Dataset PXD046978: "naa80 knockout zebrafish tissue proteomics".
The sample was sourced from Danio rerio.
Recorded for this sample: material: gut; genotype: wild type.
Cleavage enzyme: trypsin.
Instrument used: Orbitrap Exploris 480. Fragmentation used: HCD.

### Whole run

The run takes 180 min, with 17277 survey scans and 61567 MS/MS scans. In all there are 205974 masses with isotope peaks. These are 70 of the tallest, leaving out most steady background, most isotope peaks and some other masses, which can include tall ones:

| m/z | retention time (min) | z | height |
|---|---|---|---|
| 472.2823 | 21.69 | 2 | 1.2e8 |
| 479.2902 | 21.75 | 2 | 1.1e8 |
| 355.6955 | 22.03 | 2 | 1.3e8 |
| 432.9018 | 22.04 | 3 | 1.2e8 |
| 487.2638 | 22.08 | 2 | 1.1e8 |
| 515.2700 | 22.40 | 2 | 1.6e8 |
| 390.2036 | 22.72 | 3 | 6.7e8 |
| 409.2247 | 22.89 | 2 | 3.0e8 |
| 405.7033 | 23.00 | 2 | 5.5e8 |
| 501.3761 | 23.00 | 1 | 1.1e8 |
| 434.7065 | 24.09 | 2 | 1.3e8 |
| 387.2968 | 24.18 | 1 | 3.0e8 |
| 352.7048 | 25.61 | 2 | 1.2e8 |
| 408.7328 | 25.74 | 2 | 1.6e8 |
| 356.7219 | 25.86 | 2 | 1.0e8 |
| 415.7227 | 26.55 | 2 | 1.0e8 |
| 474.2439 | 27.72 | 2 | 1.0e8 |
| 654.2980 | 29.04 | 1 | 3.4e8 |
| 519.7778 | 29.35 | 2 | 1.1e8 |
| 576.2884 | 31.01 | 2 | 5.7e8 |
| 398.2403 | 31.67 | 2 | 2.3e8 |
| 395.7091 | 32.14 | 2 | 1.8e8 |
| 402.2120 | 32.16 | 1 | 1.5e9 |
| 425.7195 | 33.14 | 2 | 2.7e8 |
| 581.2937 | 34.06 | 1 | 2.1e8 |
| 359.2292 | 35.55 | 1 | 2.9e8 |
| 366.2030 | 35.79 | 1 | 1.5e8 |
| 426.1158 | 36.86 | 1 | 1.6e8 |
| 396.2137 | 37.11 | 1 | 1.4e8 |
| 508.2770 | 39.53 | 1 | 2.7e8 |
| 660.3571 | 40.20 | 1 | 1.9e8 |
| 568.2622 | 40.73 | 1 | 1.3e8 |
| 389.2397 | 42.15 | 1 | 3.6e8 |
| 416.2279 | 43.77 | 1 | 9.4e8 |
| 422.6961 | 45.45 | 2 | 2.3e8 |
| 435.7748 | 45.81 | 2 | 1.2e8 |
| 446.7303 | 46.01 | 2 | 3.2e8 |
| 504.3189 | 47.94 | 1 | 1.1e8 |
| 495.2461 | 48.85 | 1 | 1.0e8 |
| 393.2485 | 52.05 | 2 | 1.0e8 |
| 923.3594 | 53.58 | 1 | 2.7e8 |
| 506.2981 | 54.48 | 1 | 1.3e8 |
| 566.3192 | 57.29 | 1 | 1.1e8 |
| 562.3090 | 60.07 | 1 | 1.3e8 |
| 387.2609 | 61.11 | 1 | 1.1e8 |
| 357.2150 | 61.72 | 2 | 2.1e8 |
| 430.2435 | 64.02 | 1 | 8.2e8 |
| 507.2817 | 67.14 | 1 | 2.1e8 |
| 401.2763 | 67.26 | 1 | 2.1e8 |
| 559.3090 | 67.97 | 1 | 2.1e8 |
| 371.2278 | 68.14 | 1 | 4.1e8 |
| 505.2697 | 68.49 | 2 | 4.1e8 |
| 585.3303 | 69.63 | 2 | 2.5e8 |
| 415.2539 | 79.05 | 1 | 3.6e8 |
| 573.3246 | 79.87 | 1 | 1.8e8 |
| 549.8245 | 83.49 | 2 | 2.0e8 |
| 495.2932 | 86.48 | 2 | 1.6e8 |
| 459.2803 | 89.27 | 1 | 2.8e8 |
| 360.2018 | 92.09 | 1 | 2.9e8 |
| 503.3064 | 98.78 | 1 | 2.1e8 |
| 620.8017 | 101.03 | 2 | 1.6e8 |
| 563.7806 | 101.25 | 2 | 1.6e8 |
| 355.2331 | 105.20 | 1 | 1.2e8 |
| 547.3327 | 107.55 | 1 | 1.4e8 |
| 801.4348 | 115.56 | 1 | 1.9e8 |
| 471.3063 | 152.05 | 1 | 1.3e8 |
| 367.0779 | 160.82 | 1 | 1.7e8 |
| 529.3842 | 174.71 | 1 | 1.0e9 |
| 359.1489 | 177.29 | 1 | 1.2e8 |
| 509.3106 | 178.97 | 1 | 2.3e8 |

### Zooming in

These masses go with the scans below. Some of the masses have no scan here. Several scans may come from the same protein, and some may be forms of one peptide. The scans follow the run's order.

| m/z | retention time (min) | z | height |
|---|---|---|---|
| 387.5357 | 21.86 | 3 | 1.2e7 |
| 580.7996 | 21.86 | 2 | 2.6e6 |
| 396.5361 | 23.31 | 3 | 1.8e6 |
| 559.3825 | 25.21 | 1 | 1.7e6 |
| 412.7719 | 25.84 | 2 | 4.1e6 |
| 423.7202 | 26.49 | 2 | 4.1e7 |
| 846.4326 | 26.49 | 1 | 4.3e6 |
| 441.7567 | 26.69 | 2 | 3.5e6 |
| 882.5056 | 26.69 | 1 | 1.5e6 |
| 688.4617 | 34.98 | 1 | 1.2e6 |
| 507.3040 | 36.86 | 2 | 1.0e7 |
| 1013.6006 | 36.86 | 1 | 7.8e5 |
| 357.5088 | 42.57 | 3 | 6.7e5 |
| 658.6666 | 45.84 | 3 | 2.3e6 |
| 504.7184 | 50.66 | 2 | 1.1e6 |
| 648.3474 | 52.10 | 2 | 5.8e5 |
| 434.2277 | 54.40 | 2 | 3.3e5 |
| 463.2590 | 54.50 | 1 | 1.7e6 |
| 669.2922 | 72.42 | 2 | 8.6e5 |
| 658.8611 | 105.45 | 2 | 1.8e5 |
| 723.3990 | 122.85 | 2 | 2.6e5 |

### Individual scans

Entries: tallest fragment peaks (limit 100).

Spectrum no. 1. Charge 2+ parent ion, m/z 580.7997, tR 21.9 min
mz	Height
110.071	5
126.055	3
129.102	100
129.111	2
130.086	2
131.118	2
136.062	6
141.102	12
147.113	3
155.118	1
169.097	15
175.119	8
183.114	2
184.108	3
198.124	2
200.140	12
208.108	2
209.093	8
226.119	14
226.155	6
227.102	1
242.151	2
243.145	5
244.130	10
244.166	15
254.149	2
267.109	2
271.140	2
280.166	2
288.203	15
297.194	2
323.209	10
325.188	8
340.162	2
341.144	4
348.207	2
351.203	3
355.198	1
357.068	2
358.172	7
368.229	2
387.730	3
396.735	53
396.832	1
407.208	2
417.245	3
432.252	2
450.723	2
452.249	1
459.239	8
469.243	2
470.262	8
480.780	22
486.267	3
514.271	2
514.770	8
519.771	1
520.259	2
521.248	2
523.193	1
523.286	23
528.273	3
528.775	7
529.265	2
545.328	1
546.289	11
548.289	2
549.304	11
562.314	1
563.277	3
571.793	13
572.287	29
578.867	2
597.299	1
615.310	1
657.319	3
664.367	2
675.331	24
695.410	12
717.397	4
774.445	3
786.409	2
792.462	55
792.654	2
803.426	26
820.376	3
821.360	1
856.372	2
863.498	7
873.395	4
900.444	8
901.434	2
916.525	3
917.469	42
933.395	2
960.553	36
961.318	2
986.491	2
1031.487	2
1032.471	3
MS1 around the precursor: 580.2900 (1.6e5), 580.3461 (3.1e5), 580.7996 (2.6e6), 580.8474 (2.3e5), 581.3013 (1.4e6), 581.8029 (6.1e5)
Potential peptides:
1. DKNKEEELR: 99%
Ions assigned:
175.119	y1
226.119	b2-H2O
227.102	b2-NH3
244.130	b2
288.203	y2
340.162	b3-H2O
341.144	b3-NH3
358.172	b3
417.245	y3
450.723	y7-NH3(2+)
459.239	y7(2+)
469.243	b4-NH3
486.267	b4
514.770	y8-NH3(2+)
523.286	y8(2+)
528.273	y4-H2O
529.265	y4-NH3
546.289	y4
571.793	precursor-H2O(2+)
572.287	precursor-NH3(2+)
597.299	b5-H2O
615.310	b5
657.319	y5-H2O
675.331	y5
803.426	y6
856.372	b7-NH3
873.395	b7
900.444	y7-NH3
917.469	y7

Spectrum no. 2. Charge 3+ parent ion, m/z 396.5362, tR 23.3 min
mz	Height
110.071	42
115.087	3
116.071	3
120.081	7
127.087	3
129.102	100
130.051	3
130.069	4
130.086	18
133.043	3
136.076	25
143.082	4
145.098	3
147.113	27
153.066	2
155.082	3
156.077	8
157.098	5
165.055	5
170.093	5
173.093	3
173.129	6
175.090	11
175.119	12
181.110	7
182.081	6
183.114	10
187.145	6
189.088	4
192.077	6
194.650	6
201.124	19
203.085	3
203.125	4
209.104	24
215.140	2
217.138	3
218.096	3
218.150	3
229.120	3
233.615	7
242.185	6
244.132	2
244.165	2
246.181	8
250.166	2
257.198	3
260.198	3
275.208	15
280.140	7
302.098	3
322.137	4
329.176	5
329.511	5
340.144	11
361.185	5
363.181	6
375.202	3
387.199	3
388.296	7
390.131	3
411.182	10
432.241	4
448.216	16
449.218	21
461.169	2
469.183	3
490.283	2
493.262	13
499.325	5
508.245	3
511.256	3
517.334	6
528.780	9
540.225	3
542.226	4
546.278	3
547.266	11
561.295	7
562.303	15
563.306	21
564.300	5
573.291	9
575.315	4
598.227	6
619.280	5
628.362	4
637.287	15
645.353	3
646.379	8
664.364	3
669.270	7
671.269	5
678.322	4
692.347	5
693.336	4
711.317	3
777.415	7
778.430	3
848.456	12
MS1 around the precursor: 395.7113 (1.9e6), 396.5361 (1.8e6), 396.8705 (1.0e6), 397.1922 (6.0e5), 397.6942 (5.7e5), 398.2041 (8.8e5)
Potential peptides:
1. MAHAMEEIKK: 99%
Ions assigned:
110.071	imm H
129.102	y1-H2O
130.086	y1-NH3
147.113	y1
175.090	a2
194.650	y3(2+)
203.085	b2
250.166	y4-H2O(2+)
257.198	y2-H2O
275.208	y2
280.140	AHA internal
322.137	b3-H2O
329.176	y8(3+)
329.511	y8(3+) 13C
340.144	b3
388.296	y3
390.131	MEE internal
411.182	b4
461.169	AMEE internal
493.262	y8(2+)
499.325	y4-H2O
517.334	y4
528.780	y9(2+)
542.226	b5
628.362	y5-H2O
646.379	y5
671.269	b6
777.415	y6
848.456	y7

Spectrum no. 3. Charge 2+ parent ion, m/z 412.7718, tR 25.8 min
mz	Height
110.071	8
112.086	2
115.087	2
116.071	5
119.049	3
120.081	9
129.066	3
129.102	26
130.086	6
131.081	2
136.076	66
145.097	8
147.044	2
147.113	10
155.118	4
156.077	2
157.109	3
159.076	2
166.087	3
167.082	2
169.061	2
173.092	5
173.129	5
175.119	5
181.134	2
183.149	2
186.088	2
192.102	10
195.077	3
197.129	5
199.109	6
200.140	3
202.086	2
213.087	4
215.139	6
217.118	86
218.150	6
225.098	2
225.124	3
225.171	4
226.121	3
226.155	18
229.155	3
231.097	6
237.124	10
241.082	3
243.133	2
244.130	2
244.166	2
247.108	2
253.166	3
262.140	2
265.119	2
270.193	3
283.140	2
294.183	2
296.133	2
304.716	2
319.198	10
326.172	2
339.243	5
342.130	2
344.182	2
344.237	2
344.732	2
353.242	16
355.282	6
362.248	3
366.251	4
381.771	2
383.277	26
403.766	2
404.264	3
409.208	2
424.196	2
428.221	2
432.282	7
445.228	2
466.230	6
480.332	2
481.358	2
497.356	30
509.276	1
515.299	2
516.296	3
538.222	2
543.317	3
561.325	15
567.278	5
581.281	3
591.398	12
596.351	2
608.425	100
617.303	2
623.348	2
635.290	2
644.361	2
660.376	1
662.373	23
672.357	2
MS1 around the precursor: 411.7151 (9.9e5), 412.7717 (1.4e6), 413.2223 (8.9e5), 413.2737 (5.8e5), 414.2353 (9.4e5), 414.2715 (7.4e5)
Potential peptides:
1. RILPKPT: 90%
Ions assigned:
112.086	imm R-NH3
199.109	y2-H2O
217.118	y2
253.166	b2-NH3
270.193	b2
304.716	b5(2+)
339.243	LPK internal
344.237	b6-H2O(2+)
344.732	b6-NH3(2+)
353.242	b6(2+)
355.282	a3
366.251	b3-NH3
383.277	b3
403.766	precursor-H2O(2+)
480.332	b4
591.398	b5-NH3
608.425	b5

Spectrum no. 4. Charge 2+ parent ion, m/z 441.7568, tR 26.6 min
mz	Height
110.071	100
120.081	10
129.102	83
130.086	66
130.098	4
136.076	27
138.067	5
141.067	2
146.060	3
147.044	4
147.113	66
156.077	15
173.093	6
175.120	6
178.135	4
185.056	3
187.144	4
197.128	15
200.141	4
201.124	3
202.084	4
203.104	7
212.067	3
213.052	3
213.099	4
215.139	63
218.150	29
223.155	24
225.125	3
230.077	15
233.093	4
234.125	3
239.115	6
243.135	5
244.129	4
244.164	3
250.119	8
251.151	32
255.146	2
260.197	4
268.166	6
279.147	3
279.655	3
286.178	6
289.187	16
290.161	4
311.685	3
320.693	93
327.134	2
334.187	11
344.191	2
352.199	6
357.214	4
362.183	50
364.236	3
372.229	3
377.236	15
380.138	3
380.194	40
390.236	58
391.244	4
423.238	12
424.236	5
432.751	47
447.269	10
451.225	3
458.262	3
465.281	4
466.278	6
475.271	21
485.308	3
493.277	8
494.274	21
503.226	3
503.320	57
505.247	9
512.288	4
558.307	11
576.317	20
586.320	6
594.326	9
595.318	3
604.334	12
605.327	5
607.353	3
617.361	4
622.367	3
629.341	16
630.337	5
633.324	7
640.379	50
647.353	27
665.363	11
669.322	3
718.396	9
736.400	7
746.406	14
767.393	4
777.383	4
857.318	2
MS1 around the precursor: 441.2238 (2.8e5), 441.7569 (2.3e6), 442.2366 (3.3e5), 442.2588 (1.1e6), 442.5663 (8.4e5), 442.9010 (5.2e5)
Potential peptides:
1. ELHITAAK: 99%
Ions assigned:
110.071	imm H
129.102	y1-H2O
130.086	y1-NH3
147.113	y1
173.093	TA internal
200.141	y2-H2O
201.124	y2-NH3
215.139	a2
218.150	y2
223.155	LH-CO internal
225.125	b2-H2O
243.135	b2
244.129	TAA internal
251.151	LH internal
268.166	ITA-H2O internal
286.178	ITA internal
289.187	y3
311.685	y6-H2O(2+)
320.693	y6(2+)
352.199	a3
357.214	ITAA internal
362.183	b3-H2O
364.236	LHI internal
372.229	y4-H2O
377.236	y7(2+)
380.194	b3
390.236	y4
423.238	HITA internal
432.751	precursor-H2O(2+)
465.281	a4
475.271	b4-H2O
485.308	y5-H2O
493.277	b4
503.320	y5
576.317	b5-H2O
594.326	b5
622.367	y6-H2O
640.379	y6
647.353	b6-H2O
665.363	b6
718.396	b7-H2O
736.400	b7

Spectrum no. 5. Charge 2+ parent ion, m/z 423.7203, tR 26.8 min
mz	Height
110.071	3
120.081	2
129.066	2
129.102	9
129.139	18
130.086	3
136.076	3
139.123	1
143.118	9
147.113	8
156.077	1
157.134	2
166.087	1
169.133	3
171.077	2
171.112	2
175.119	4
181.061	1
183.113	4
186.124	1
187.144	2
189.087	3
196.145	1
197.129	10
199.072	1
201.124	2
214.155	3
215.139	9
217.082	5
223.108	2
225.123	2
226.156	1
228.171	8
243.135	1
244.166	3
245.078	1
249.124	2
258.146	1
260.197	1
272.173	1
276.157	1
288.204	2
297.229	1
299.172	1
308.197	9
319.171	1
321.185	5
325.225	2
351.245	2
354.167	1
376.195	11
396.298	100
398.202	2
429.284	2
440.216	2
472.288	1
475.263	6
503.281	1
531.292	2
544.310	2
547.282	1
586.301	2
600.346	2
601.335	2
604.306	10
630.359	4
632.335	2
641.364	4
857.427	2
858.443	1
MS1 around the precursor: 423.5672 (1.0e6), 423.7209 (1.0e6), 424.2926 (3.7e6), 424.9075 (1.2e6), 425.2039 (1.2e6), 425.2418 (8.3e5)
Potential peptides:
1. EIEVGGSR: 90%
Ions assigned:
175.119	y1
215.139	a2
225.123	b2-H2O
243.135	b2
319.171	y3
354.167	b3-H2O
376.195	y4
475.263	y5
586.301	y6-H2O
604.306	y6

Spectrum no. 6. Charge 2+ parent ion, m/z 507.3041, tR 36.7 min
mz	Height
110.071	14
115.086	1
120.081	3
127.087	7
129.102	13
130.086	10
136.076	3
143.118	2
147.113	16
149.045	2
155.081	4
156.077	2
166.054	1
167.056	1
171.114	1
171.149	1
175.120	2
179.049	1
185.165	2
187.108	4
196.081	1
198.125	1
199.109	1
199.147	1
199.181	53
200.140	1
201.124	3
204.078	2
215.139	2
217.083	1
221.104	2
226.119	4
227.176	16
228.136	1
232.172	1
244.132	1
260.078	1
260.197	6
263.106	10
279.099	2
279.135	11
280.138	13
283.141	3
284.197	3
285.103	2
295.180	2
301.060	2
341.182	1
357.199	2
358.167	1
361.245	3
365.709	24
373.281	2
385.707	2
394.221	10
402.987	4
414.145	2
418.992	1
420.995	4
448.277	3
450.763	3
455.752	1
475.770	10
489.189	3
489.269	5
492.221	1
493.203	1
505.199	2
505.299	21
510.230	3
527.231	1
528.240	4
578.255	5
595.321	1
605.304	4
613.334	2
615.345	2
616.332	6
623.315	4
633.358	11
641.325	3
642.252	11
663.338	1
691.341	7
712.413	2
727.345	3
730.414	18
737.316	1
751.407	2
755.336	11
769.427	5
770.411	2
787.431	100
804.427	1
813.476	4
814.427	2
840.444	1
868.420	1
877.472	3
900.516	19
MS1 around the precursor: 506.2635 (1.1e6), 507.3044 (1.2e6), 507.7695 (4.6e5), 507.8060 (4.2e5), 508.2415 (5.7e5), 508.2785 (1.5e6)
Potential peptides:
1. ILGPQGSTIK: 99%
Ions assigned:
127.087	GP-CO internal
129.102	y1-H2O
130.086	y1-NH3
143.118	LG-CO internal
147.113	y1
155.081	GP internal
171.114	LG internal
198.125	PQ-CO internal
199.181	a2
215.139	TI internal
226.119	PQ internal
227.176	b2
260.197	y2
283.141	GPQ internal
284.197	b3
357.199	y7-NH3(2+)
361.245	y3
365.709	y7(2+)
385.707	y8-NH3(2+)
394.221	y8(2+)
448.277	y4
450.763	y9(2+)
505.299	y5
615.345	y6-H2O
616.332	y6-NH3
633.358	y6
730.414	y7
769.427	y8-H2O
770.411	y8-NH3
787.431	y8
900.516	y9

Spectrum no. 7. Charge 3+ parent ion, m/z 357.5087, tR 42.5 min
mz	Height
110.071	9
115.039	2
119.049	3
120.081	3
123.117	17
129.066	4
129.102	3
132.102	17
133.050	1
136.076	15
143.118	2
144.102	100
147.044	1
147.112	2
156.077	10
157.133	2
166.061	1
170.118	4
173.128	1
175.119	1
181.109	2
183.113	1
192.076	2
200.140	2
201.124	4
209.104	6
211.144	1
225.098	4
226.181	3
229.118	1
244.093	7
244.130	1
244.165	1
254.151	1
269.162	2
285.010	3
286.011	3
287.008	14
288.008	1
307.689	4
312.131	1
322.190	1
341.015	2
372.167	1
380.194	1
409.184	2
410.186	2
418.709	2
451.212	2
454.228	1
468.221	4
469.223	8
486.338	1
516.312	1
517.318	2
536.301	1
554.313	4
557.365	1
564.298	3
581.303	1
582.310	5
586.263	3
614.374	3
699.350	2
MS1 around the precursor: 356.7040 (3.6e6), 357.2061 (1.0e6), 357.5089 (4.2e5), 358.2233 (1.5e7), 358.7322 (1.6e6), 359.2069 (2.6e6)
Potential peptides:
1. YAHLGMELH: 90%
Ions assigned:
110.071	imm H
136.076	imm Y
156.077	y1
269.162	y2
372.167	b3
380.194	y3-H2O
418.709	y7(2+)
454.228	y8(2+)
586.263	y5
699.350	y6

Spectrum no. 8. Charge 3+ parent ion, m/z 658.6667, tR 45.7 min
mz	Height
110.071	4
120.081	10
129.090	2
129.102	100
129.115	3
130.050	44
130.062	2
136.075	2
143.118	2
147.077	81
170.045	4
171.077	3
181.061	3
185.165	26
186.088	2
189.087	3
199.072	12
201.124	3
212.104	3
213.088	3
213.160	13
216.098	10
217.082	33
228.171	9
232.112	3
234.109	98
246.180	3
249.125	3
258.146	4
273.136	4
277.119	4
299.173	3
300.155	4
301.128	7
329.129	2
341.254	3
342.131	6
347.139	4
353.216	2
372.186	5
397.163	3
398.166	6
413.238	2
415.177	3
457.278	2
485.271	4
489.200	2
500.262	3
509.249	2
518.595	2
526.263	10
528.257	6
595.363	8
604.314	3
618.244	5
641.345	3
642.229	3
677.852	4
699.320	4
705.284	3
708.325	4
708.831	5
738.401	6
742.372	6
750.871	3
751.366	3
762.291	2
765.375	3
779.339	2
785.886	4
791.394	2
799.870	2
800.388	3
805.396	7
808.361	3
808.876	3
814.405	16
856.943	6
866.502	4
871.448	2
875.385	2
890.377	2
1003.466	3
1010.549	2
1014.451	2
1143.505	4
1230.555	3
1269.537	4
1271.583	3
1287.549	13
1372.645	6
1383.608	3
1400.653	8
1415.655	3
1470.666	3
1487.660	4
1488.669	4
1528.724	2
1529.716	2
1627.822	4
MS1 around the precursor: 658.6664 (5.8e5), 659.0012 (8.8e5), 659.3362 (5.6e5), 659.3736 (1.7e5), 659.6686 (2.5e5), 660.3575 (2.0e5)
Potential peptides:
1. IVKPNGEKPDEFESGISQ: 99%
Ions assigned:
120.081	imm F
130.050	y1-NH3
147.077	y1
185.165	a2
201.124	IS internal
212.104	PN internal
213.088	PD internal
213.160	b2
216.098	y2-H2O
217.082	y2-NH3
228.171	VK internal
234.109	y2
249.125	EF-CO internal
258.146	EK internal
277.119	EF internal
341.254	b3
342.131	PDE internal
398.166	PNGE internal
489.200	PDEF internal
526.263	PNGEK internal
604.314	b11(2+)
618.244	PDEFE internal
677.852	b12(2+)
738.401	b7
742.372	b13(2+)
785.886	b14(2+)
805.396	b15-H2O(2+)
808.361	y15-H2O(2+)
814.405	b15(2+)
866.502	b8
1627.822	b15

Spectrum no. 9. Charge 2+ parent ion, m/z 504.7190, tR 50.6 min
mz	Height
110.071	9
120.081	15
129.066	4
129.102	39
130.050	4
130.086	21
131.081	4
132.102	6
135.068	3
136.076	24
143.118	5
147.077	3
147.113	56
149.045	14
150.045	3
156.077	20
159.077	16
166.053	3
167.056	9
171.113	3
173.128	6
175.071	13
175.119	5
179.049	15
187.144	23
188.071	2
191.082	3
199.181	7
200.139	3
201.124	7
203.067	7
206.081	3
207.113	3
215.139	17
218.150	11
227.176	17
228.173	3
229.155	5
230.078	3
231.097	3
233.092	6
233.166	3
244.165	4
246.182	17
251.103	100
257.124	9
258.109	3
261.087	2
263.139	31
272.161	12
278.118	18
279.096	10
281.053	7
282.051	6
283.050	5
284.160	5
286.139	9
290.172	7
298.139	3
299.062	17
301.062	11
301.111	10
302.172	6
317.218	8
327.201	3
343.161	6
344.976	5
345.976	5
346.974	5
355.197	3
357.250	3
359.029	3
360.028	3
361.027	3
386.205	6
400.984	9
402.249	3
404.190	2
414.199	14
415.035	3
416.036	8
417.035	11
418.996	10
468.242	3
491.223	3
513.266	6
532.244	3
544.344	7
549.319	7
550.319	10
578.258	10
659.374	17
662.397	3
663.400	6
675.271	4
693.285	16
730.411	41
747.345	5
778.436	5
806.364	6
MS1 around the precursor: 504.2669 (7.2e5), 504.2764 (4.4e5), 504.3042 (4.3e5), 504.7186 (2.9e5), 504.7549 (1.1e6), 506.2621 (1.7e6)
Potential peptides:
1. DSLDSSFTH: 90%
Ions assigned:
110.071	imm H
120.081	imm F
156.077	y1
175.071	a2
203.067	b2
257.124	y2
298.139	b3-H2O
404.190	y3
491.223	y4
578.258	y5
675.271	y6-H2O
693.285	y6
806.364	y7

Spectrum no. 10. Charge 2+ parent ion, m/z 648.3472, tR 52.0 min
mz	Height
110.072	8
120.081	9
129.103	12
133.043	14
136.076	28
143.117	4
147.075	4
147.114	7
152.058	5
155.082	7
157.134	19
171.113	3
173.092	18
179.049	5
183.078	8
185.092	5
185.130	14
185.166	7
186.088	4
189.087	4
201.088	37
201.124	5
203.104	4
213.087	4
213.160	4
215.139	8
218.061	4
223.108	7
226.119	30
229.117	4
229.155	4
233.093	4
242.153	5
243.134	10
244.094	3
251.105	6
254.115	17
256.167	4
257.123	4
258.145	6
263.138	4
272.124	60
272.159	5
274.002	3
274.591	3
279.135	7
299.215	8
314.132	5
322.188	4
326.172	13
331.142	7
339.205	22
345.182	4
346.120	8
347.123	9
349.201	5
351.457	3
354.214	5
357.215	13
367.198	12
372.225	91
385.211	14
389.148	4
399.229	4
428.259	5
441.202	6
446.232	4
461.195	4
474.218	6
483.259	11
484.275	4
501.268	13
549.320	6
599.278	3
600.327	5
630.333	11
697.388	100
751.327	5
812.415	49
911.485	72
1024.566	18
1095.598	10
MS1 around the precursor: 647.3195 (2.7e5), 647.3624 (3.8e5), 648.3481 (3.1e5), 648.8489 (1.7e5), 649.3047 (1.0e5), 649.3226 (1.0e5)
Potential peptides:
1. EAAIVDPVEPQK: 99%
Ions assigned:
129.103	y1-H2O
147.114	y1
157.134	AI-CO internal
173.092	a2
183.078	b2-H2O
185.092	DP-CO internal
185.130	AI internal
185.166	IV-CO internal
201.088	b2
201.124	VE-CO internal
213.087	DP internal
213.160	IV internal
226.119	PQ internal
229.117	VE internal
254.115	b3-H2O
256.167	AAI internal
258.145	y2-NH3
272.124	b3
326.172	PVE internal
349.201	y6(2+)
354.214	y3-H2O
357.215	a4
367.198	b4-H2O
372.225	y3
385.211	b4
441.202	DPVE internal
483.259	y4-H2O
484.275	b5
501.268	y4
600.327	y5
697.388	y6
812.415	y7
911.485	y8
1024.566	y9
1095.598	y10

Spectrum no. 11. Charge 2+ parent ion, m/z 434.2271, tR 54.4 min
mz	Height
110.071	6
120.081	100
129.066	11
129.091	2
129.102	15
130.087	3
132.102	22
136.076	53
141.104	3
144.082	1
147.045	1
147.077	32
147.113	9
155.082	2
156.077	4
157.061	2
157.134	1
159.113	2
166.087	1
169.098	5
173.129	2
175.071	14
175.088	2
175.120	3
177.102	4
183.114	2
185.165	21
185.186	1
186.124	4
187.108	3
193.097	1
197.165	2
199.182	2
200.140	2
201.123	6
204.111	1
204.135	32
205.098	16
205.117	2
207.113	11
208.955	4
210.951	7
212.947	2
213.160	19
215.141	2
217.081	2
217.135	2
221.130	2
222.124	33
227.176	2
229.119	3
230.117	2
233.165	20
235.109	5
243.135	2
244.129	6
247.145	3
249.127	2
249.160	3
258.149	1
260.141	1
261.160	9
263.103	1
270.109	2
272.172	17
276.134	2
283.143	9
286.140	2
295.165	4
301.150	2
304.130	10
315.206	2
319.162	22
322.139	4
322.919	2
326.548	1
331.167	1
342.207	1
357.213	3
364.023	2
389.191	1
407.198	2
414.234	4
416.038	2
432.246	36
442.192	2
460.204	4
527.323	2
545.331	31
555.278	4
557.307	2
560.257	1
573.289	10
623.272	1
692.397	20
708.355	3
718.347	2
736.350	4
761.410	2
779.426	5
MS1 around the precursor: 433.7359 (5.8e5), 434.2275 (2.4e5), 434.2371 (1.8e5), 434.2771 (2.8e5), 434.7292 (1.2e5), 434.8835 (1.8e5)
Potential peptides:
1. KDSELYL: 75%
Ions assigned:
132.102	y1
136.076	imm Y
244.129	b2
295.165	y2
442.192	b4-H2O
460.204	b4
555.278	b5-H2O
573.289	b5
708.355	a6
718.347	b6-H2O
736.350	b6

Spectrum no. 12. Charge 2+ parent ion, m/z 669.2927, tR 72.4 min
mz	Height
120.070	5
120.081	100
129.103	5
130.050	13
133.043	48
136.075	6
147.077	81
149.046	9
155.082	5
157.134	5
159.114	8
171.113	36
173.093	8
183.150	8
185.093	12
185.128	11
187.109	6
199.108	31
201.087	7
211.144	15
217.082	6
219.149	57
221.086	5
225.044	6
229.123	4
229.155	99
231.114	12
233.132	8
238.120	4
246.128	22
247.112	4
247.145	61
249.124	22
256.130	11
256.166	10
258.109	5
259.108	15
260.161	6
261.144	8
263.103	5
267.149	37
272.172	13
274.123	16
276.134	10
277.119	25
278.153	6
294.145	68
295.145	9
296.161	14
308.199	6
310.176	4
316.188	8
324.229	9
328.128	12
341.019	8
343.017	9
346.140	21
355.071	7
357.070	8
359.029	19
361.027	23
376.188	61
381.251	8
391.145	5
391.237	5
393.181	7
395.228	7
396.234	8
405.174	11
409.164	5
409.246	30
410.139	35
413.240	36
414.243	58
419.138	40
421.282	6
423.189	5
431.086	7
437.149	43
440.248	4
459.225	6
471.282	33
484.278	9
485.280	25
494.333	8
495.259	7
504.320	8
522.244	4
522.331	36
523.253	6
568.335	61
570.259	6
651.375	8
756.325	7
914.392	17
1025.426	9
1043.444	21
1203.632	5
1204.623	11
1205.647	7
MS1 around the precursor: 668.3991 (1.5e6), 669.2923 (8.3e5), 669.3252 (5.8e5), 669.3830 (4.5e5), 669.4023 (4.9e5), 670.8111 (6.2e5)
Potential peptides:
1. FFEGTADEMYK: 90%
Ions assigned:
120.081	imm F
129.103	y1-H2O
136.075	imm Y
267.149	a2
295.145	b2
310.176	y2
570.259	y4
756.325	y6
914.392	y8
1025.426	y9-H2O
1043.444	y9

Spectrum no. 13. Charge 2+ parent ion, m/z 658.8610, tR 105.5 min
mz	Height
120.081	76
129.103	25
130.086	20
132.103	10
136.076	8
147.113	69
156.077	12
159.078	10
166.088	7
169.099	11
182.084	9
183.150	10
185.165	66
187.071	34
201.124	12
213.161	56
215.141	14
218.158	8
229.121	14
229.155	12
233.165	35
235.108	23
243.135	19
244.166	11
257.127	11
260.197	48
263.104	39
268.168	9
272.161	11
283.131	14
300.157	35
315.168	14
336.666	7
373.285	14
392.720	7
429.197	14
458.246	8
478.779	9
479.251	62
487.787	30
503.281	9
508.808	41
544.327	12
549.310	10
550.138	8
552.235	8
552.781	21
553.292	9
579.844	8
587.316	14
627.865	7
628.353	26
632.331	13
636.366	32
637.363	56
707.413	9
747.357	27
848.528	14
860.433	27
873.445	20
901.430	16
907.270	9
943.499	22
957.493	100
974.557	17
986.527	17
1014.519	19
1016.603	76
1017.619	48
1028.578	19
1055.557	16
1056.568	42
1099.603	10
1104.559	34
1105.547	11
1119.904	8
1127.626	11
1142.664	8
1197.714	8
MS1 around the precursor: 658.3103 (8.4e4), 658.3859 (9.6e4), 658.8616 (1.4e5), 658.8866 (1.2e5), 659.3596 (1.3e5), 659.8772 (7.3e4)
Potential peptides:
1. IVFPLDENLEK: 95%
Ions assigned:
120.081	imm F
129.103	y1-H2O
130.086	y1-NH3
147.113	y1
185.165	a2
213.161	b2
479.251	y8(2+)
503.281	y4
552.781	y9(2+)
632.331	y5
747.357	y6
860.433	y7
957.493	y8
1104.559	y9

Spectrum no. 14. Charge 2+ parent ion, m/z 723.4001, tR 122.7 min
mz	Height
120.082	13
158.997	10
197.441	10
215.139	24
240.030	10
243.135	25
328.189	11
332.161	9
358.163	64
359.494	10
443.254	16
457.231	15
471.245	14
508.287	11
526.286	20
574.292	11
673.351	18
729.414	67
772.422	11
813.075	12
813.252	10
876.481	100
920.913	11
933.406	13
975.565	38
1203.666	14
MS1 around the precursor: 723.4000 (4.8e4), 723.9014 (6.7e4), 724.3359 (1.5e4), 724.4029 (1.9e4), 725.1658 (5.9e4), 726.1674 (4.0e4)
Potential peptides:
1. LEDLVFPSEIVGK: 90%
Ions assigned:
120.082	imm F
215.139	a2
243.135	b2
328.189	DLV internal
332.161	FPS internal
358.163	b3
443.254	a4
457.231	EDLV internal
471.245	b4
526.286	PSEIV internal
729.414	y7
876.481	y8
975.565	y9
1203.666	y11

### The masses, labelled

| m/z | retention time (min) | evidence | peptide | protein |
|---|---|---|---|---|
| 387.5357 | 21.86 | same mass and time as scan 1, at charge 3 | DKNKEEELR | khdrbs1a |
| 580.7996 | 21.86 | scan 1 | DKNKEEELR | khdrbs1a |
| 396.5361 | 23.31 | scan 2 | MAHAMEEIKK | a variant or close relative of khdrbs1a |
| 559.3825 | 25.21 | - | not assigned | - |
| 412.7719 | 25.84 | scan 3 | RILPKPT | rps7 |
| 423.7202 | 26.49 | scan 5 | EIEVGGSR | rps7 |
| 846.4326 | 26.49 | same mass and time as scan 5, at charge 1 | EIEVGGSR | rps7 |
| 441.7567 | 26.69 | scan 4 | ELHITAAK | rps7 |
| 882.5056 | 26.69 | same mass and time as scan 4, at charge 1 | ELHITAAK | rps7 |
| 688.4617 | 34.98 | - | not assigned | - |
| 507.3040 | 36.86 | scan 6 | ILGPQGSTIK | khdrbs1a |
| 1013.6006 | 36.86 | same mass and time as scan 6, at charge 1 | ILGPQGSTIK | khdrbs1a |
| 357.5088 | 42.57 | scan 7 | YAHLGMELH | khdrbs1a |
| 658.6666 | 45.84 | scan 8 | IVKPNGEKPDEFESGISQ | rps7 |
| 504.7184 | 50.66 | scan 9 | DSLDSSFTH | khdrbs1a |
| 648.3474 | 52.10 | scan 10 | EAAIVDPVEPQK | hagh |
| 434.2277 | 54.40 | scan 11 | KDSELYL (uncertain) | khdrbs1a, if the peptide is right |
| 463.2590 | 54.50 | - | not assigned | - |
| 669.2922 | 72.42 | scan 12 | FFEGTADEMYK | hagh |
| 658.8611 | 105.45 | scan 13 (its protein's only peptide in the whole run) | IVFPLDENLEK | si:ch211-117n7.6 (rests on one peptide) |
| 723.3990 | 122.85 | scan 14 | LEDLVFPSEIVGK | rps7 |

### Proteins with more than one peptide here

- Scans 1, 2, 6, 7 and 9: 5 peptides of KH domain-containing, RNA-binding, signal transduction-associated protein 1 (khdrbs1a, Q6NW56) or of its close relatives. Scan 11 may belong here too.
- Scans 3, 4, 5, 8 and 14: 5 peptides of Small ribosomal subunit protein eS7 (rps7, P62084). These scans cover residues 8-25, 42-57, 99-105 and 130-142 of its 194 residues.
- Scans 10 and 12: 2 peptides of Hydroxyacylglutathione hydrolase, mitochondrial (hagh, Q6P963). These scans cover residues 67-78 and 187-197 of its 303 residues.